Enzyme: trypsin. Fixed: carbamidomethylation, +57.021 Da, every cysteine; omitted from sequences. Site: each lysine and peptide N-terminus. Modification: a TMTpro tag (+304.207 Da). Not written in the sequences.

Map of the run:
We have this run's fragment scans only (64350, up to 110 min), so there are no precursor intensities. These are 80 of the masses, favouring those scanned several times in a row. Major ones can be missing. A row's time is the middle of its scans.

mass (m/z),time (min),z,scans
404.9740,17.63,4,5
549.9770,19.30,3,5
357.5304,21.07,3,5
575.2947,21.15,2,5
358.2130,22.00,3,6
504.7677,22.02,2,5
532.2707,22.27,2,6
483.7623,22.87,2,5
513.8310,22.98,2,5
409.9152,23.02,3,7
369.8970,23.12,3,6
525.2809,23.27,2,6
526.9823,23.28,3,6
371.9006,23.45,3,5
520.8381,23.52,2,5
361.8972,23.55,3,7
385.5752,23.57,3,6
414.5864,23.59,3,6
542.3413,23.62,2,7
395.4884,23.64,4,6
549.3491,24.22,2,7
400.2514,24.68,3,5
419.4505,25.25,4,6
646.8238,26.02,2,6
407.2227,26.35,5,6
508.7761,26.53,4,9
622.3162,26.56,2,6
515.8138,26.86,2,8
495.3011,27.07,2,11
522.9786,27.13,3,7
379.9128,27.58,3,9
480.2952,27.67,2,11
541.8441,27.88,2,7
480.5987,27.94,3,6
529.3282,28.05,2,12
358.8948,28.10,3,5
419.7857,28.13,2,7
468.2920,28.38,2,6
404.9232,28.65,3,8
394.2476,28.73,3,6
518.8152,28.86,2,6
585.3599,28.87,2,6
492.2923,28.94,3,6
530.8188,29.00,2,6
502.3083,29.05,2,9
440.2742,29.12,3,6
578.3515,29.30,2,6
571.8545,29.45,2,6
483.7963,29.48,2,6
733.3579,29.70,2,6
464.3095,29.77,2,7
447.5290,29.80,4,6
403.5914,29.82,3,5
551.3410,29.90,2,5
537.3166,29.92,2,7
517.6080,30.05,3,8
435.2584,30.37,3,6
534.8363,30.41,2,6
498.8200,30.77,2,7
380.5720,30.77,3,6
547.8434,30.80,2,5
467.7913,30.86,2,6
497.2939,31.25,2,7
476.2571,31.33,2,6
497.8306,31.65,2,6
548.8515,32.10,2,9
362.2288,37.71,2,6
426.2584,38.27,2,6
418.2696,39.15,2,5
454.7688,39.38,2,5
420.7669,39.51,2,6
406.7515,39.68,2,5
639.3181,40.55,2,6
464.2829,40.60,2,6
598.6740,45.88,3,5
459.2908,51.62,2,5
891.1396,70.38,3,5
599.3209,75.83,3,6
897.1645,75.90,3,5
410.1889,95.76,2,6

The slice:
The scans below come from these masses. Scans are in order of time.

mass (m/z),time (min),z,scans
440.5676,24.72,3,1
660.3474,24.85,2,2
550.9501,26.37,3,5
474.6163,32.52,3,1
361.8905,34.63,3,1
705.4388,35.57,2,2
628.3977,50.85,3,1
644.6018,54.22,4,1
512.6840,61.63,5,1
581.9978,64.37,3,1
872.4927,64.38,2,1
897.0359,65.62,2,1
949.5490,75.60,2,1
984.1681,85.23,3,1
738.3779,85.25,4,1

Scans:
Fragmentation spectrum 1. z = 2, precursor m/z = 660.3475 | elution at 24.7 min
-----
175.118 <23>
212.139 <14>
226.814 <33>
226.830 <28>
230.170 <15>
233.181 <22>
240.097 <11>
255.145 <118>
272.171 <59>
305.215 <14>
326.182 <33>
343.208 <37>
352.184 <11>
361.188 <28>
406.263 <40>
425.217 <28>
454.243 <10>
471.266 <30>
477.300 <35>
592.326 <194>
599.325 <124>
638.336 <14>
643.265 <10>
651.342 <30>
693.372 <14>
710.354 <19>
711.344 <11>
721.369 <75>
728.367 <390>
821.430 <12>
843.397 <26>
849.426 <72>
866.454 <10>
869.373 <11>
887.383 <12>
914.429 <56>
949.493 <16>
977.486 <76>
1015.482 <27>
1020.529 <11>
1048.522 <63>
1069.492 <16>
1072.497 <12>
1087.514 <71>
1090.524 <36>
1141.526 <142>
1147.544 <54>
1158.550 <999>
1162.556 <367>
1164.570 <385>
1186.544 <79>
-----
Suggested sequence: TADEQQAPR - 99%
Identified fragments: y1 175.118, y2-NH3 255.145, y2 272.171, tag ion 305.215, y3-NH3 326.182, y3 343.208, b1 406.263, internal-QQAP 425.217, y4-NH3 454.243, y4 471.266, b2 477.300, b3 592.326, y5 599.325, precursor-H2O^2 651.342, a4 693.372, y6-H2O 710.354, y6-NH3 711.344, b4 721.369, y6 728.367, a5 821.430, y7 843.397, b5 849.426, y8 914.429, a6 949.493, b6 977.486, a7 1020.529, b7 1048.522

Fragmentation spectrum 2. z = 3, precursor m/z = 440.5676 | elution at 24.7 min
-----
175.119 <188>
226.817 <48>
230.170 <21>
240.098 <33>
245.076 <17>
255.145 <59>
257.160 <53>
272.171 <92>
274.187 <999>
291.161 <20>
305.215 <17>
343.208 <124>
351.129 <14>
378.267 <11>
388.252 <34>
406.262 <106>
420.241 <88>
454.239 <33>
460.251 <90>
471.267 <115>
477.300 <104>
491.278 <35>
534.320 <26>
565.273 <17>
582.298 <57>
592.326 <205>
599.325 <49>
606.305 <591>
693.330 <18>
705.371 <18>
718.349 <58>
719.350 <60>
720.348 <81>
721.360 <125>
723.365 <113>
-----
The same neutral mass as scan 1, at another charge and at about the same time. The peaks in common include that scan's b1, b2, b3, y1, y2, y3, y4 and y5.
Suggested sequence: TADEQQAPR - 99%
Identified fragments: y1 175.119, y2-NH3 255.145, y2 272.171, tag ion 305.215, y3 343.208, a1 378.267, b1 406.262, y4-NH3 454.239, y4 471.267, b2 477.300, y5-NH3 582.298, b3 592.326, y5 599.325

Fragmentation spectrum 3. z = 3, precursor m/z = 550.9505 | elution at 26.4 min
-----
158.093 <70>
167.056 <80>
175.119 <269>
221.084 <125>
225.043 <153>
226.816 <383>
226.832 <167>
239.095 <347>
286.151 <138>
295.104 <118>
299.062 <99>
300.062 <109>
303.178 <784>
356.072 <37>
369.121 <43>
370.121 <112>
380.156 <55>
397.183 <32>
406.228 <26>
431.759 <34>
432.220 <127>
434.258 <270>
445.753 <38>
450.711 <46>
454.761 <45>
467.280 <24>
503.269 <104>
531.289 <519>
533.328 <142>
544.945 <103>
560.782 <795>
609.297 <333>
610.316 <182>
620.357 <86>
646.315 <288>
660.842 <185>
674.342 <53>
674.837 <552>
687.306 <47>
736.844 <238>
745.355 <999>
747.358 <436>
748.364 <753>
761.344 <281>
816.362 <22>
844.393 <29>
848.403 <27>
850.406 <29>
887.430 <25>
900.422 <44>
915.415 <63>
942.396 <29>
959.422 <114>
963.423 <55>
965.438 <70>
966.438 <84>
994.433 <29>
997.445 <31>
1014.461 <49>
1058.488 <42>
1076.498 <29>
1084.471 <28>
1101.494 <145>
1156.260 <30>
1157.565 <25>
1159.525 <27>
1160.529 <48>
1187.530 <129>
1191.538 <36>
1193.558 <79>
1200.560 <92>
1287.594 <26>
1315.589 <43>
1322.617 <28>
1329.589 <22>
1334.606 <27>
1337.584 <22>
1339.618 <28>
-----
Suggested sequence: EVSNRDDVEQR - 99%
Identified fragments: y1-NH3 158.093, y1 175.119, y2-NH3 286.151, y2 303.178, y3 432.220, b1 434.258, b5^2 445.753, y7-NH3^2 450.711, b6^2 503.269, y4 531.289, b2 533.328, precursor-H2O^3 544.945, b7^2 560.782, y10^2 609.297, b8^2 610.316, b3 620.357, y5 646.315, b9^2 674.837, y6 761.344, y7-NH3 900.422, y8-NH3 1014.461, y9-NH3 1101.494, y10-NH3 1200.560

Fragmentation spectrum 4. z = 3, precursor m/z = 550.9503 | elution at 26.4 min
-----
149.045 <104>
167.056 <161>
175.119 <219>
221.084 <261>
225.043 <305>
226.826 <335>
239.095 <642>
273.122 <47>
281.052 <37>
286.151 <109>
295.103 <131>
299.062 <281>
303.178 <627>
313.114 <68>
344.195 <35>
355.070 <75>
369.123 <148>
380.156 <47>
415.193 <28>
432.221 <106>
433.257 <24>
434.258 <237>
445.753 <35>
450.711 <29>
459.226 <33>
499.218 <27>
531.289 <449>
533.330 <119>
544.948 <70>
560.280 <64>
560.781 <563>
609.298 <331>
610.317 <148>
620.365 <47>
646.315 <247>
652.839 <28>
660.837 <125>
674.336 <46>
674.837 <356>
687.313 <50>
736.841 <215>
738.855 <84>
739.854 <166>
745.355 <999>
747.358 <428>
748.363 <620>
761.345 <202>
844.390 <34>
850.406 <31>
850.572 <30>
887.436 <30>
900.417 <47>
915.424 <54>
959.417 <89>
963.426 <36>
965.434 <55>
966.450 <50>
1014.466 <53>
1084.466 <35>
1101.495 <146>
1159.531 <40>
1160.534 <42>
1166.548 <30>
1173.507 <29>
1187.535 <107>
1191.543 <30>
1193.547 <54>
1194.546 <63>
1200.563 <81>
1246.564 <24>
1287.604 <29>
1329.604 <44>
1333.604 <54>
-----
Same precursor as scan 3 and at about the same time. Shared peaks include scan 3's b9^2, y1, y2, y3, y4, y5, y6 and y10^2.
Suggested sequence: EVSNRDDVEQR - 99%
Identified fragments: y1 175.119, y2-NH3 286.151, y2 303.178, y3-NH3 415.193, y3 432.221, b1 434.258, b5^2 445.753, y7-NH3^2 450.711, y7^2 459.226, y4 531.289, b2 533.330, precursor-H2O^3 544.948, b7^2 560.781, y10^2 609.298, b8^2 610.317, y5 646.315, b9^2 674.837, y6 761.345, y7-NH3 900.417, y8-NH3 1014.466, y9-NH3 1101.495, y10-NH3 1200.563

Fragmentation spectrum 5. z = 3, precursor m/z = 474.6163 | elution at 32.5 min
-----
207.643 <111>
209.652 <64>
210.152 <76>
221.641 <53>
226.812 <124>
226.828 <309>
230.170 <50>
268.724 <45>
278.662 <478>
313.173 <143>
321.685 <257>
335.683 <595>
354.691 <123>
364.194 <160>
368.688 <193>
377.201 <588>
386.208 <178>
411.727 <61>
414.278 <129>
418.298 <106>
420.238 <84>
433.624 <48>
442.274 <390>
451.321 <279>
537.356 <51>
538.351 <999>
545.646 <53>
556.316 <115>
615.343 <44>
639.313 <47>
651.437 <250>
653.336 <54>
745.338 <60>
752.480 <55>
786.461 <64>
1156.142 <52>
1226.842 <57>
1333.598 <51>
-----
Suggested sequence: HNNTISK - 99%
Identified fragments: b1^2 221.641, b2^2 278.662, b3^2 335.683, b4-H2O^2 377.201, b4^2 386.208, a1 414.278, b1 442.274, y1 451.321, y2 538.351, b2 556.316, y3 651.437, b3-NH3 653.336, y4 752.480

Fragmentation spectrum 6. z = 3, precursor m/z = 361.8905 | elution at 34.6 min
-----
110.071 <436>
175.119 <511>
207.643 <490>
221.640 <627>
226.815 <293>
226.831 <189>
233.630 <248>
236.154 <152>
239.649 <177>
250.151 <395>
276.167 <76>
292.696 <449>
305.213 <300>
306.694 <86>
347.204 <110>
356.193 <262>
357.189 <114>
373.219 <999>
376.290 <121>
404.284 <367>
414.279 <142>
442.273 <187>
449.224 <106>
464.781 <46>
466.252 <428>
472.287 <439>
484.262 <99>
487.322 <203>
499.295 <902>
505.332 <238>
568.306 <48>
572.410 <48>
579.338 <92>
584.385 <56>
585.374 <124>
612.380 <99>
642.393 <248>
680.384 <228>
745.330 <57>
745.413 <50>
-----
Suggested sequence: HGIVPTR - 99%
Identified fragments: immonium H 110.071, y1 175.119, b1^2 221.640, b2^2 250.151, y2 276.167, tag ion 305.213, b3^2 306.694, y3-NH3 356.193, y3 373.219, a1 414.279, b1 442.273, y4 472.287, b2 499.295, a3 584.385, y5 585.374, b3 612.380, y6 642.393

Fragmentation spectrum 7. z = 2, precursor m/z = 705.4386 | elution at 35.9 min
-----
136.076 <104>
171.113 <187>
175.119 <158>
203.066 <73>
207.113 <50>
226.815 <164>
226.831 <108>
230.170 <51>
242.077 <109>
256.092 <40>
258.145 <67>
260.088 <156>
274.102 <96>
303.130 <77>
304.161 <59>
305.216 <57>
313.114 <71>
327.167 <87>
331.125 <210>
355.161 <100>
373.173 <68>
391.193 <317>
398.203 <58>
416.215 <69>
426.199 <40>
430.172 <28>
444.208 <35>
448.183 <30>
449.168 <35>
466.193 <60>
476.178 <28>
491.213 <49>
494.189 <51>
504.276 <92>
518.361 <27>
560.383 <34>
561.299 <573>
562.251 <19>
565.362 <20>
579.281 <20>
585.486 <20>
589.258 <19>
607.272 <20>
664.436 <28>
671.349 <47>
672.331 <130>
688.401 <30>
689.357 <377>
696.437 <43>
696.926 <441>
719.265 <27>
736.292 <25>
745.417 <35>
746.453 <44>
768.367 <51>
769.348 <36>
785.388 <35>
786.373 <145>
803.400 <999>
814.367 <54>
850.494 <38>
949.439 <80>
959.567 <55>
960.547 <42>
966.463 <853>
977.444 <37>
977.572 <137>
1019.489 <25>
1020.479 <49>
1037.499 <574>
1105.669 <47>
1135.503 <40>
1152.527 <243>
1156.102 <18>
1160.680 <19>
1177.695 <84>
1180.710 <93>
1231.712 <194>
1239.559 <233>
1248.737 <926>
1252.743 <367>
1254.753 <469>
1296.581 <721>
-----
Suggested sequence: VRGEVNK - 90%
Identified fragments: tag ion 305.216, b2 560.383, y2 565.362, y3 664.436, precursor-H2O^2 696.437, precursor-NH3^2 696.926, b4 746.453, y5 850.494, b6 959.567

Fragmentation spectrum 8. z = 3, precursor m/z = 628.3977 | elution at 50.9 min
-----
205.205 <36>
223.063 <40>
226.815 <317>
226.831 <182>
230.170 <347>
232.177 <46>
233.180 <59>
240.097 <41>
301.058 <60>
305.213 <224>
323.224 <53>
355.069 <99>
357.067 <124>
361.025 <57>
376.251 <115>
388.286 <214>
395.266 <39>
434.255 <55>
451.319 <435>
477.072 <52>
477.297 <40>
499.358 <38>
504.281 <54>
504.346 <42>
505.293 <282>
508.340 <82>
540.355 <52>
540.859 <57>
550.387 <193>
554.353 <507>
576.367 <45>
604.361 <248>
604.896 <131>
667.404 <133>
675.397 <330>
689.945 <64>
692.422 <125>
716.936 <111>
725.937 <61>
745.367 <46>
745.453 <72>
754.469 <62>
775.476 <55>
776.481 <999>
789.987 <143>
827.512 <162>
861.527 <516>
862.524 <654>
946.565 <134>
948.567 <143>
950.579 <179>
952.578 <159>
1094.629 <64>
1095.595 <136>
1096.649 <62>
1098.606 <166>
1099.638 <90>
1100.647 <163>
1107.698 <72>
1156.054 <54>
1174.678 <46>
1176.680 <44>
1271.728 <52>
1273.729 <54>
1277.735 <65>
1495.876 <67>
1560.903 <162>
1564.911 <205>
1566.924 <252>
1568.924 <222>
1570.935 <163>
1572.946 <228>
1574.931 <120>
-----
Suggested sequence: AEVAKPEVK - 99%
Identified fragments: tag ion 305.213, b1 376.251, y1 451.319, a2 477.297, b2 505.293, y2 550.387, b5^2 554.353, a3 576.367, b3 604.361, y5^2 604.896, b7^2 667.404, b4 675.397, y7^2 689.945, b8^2 716.936, y8^2 754.469, y4 776.481, b5 1107.698

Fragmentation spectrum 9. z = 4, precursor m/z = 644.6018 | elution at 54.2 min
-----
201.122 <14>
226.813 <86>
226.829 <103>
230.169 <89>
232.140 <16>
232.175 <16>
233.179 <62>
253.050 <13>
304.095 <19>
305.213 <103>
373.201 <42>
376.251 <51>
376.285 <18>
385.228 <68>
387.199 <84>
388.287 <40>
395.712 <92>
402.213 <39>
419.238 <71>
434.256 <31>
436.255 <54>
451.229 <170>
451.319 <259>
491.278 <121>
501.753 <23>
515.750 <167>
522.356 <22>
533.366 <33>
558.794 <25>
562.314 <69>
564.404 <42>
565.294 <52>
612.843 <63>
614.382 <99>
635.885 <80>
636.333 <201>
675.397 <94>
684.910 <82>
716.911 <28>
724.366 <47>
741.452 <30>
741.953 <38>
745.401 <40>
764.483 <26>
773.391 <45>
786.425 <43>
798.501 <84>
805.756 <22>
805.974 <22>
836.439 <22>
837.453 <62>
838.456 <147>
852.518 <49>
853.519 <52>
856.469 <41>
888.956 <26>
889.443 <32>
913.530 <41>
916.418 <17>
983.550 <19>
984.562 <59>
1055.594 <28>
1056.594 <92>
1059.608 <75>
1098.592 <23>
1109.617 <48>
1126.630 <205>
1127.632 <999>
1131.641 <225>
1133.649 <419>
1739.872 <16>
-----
Suggested sequence: EMAHQELGM[Oxidation]DVMKK - 55%; or EMAHQELGMDVM[Oxidation]KK - 45%
The fragments leave the site open.
Identified fragments (first sequence): tag ion 305.213, b4^2 387.199, b1 434.256, b5^2 451.229, y1 451.319, b6^2 515.750, b2 565.294, b3 636.333, y7-CH4SO^2 684.910, y7^2 716.911, a4 745.401, b4 773.391

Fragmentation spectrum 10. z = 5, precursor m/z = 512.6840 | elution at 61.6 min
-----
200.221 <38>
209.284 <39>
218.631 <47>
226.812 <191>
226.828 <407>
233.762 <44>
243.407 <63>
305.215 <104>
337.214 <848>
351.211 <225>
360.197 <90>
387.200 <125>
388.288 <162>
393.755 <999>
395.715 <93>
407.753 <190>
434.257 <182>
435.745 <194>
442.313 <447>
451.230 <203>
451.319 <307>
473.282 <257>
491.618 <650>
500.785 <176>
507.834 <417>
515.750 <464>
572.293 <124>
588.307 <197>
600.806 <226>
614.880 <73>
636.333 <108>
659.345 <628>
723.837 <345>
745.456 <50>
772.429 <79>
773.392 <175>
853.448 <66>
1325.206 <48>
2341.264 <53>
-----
Suggested sequence: EMAHQELGMDVMKK - 99%
Identified fragments: tag ion 305.215, b4^2 387.200, b1 434.257, y2^2 442.313, b5^2 451.230, y1 451.319, y3^2 507.834, b6^2 515.750, b7^2 572.293, b8^2 600.806, y5^2 614.880, b3 636.333, b10^2 723.837, b4 773.392

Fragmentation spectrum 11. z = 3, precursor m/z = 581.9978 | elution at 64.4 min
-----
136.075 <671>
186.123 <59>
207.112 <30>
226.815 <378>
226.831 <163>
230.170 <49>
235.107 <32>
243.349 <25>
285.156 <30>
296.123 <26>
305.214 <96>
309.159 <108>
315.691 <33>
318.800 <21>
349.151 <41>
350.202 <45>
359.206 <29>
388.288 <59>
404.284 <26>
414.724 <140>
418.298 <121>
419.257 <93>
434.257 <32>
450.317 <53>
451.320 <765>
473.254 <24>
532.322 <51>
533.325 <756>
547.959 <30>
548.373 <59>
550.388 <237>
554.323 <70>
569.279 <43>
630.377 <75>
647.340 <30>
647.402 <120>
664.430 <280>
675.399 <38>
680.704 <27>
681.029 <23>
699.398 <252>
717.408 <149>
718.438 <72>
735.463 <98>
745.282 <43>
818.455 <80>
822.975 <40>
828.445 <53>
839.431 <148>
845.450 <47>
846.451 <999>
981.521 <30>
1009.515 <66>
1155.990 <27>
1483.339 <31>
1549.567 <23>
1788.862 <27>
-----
Suggested sequence: LDPSEYANVK - 99%
Identified fragments: immonium Y 136.075, internal-YA-CO 207.112, internal-YA 235.107, internal-ANV 285.156, tag ion 305.214, internal-YAN 349.151, b1 418.298, y1 451.320, b2 533.325, y2 550.388, b3 630.377, y3-NH3 647.402, y3 664.430, b4-H2O 699.398, b4 717.408, y4-NH3 718.438, y4 735.463, a5 818.455, b5-H2O 828.445, b5 846.451, a6 981.521, b6 1009.515

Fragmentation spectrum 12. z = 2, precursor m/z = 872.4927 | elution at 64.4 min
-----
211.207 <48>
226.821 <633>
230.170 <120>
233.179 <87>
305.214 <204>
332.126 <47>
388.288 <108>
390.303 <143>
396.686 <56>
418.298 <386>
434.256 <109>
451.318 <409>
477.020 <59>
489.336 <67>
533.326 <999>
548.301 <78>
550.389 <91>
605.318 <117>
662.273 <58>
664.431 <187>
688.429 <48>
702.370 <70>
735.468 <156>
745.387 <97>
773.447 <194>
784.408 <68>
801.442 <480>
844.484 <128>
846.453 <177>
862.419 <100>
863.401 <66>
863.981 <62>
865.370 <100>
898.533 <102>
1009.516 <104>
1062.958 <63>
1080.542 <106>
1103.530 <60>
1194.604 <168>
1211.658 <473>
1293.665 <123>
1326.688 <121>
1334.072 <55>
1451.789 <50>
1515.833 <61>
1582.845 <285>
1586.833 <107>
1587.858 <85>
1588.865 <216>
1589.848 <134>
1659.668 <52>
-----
Same neutral mass as scan 11, in a different charge state and at about the same time. Shared peaks include scan 11's b1, b2, b5, b6, y1, y2, y3 and y4.
Suggested sequence: LDPSEYANVK - 99%
Identified fragments: tag ion 305.214, a1 390.303, b1 418.298, y1 451.318, b2 533.326, y2 550.389, y3 664.431, y4 735.468, b5 846.453, precursor-NH3^2 863.981, y5 898.533, b6 1009.516, b8 1194.604, y8 1211.658, b9 1293.665, y9 1326.688

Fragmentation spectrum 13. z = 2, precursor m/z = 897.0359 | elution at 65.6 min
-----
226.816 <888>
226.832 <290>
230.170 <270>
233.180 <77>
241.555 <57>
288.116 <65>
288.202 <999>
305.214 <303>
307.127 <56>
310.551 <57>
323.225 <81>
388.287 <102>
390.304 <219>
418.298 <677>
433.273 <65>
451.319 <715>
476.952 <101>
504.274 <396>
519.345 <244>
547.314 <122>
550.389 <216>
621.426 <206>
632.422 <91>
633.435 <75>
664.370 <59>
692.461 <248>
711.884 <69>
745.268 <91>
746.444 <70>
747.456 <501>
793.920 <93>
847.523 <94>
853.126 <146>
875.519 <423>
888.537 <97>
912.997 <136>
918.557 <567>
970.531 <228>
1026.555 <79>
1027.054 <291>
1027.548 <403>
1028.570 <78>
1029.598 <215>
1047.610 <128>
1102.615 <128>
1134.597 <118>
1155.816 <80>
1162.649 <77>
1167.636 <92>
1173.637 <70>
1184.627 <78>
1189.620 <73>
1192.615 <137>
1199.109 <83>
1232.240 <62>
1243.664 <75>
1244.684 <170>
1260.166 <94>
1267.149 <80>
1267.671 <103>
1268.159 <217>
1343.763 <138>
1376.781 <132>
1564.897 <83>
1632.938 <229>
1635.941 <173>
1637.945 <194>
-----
Suggested sequence: ITLDQPEAAVK - 99%
Identified fragments: tag ion 305.214, a1 390.304, b1 418.298, y1 451.319, b2 519.345, y2 550.389, y3 621.426, y4 692.461, b4 747.456, a5 847.523, b5 875.519, y6 918.557, y7-NH3 1029.598

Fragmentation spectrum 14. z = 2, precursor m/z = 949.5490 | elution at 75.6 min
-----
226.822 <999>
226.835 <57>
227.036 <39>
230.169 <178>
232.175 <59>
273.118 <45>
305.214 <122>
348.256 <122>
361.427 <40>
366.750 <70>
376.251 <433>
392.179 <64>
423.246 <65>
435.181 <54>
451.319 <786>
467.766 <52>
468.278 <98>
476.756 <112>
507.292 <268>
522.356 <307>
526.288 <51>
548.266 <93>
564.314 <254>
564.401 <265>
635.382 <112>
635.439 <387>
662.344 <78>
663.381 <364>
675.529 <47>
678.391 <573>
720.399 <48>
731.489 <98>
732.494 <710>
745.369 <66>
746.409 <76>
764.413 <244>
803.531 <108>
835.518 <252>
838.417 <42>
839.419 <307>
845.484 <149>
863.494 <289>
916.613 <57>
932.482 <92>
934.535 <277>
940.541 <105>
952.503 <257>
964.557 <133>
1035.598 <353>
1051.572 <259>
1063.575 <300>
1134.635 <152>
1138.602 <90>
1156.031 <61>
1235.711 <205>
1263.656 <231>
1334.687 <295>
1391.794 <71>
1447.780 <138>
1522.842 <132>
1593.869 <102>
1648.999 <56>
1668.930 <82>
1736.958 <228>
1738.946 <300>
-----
Suggested sequence: AMGVTVAEAEALK - 99%
Identified fragments: tag ion 305.214, a1 348.256, b1 376.251, y1 451.319, b2 507.292, b3 564.314, y2 564.401, a4 635.382, y3 635.439, b4 663.381, b5-H2O 746.409, y5 835.518, b6-H2O 845.484, b6 863.494, b7 934.535, precursor-H2O^2 940.541, y6 964.557, y7 1035.598, b8 1063.575, y9 1235.711, b10 1263.656, b11 1334.687, y11 1391.794, b12 1447.780, y12 1522.842

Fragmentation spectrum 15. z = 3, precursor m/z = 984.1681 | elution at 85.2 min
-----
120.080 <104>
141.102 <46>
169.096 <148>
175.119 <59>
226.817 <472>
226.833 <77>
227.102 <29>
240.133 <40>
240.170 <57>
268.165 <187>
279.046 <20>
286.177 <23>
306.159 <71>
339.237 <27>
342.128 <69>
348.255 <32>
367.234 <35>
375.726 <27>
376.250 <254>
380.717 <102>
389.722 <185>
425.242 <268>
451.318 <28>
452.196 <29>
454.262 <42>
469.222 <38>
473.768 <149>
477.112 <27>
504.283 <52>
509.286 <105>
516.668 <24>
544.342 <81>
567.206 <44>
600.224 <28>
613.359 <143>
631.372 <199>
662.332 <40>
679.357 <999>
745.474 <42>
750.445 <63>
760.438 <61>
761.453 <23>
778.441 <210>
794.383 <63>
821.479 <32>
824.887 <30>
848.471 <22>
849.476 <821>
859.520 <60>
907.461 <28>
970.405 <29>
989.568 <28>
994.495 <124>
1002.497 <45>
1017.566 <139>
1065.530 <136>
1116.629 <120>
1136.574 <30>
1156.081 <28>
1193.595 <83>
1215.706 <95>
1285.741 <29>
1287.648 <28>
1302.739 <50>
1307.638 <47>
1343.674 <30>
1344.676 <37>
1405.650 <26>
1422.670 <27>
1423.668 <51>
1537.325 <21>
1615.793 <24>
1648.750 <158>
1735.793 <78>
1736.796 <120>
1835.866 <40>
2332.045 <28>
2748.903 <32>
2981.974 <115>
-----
Suggested sequence: APASFAPAVVSPEDNGAASLDPLYMR - 99%
Identified fragments: immonium F 120.080, internal-PA-CO 141.102, internal-PA 169.096, y1 175.119, internal-PE 227.102, internal-APA 240.133, internal-PAV 268.165, internal-VVS 286.177, y2 306.159, internal-PED 342.128, a1 348.255, internal-PAVV 367.234, b1 376.250, y3-NH3 452.196, internal-PAVVS 454.262, y3 469.222, b3 544.342, b4-H2O 613.359, b4 631.372, y5-NH3 662.332, y5 679.357, a5 750.445, b5-H2O 760.438, b5 778.441, y6 794.383, a6 821.479, y15^2 824.887, b6 849.476, y7 907.461, a8 989.568, y8 994.495, b8 1017.566, y9 1065.530, b9 1116.629, y10 1136.574, y11 1193.595, b10 1215.706, b11 1302.739, y12 1307.638, y13-NH3 1405.650, y13 1422.670, y15 1648.750, y16 1735.793, y16 isotope 1736.796

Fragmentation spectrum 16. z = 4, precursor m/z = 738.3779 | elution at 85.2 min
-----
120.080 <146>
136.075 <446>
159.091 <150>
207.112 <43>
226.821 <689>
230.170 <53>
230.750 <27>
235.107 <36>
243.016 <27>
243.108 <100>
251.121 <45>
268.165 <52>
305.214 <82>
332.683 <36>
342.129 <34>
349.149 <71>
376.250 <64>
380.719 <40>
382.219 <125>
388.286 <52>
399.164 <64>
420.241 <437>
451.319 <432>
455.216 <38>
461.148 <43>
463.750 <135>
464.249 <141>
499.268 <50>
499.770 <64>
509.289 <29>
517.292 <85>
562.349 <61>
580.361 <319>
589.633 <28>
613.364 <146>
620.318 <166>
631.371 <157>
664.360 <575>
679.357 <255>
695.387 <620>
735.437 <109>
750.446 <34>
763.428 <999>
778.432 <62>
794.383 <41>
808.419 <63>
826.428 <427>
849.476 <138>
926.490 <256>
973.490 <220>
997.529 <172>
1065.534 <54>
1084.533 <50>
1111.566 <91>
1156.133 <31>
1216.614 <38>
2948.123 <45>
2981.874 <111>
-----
Same neutral mass as scan 15, in a different charge state and at about the same time. Recurring here: that scan's b1, b4, b5, b6, y5, y6 and y9.
Suggested sequence: APASFAPAVVSPEDNGAASLDPLYMR - 90%
Identified fragments: immonium F 120.080, immonium Y 136.075, tag ion 305.214, b1 376.250, b4-H2O 613.364, b4 631.371, y5 679.357, a5 750.446, b5 778.432, y6 794.383, b6 849.476, y9 1065.534

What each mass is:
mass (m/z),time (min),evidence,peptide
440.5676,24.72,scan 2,TADEQQAPR
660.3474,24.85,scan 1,TADEQQAPR
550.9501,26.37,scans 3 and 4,EVSNRDDVEQR
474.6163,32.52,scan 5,HNNTISK
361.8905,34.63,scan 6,HGIVPTR
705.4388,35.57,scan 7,VRGEVNK
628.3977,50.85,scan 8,AEVAKPEVK
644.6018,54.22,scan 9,EMAHQELGM[Oxidation]DVMKK (site uncertain)
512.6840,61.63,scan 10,EMAHQELGMDVMKK
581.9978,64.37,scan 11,LDPSEYANVK
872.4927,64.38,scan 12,LDPSEYANVK
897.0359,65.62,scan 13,ITLDQPEAAVK
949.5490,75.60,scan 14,AMGVTVAEAEALK
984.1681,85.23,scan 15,APASFAPAVVSPEDNGAASLDPLYMR
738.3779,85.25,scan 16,APASFAPAVVSPEDNGAASLDPLYMR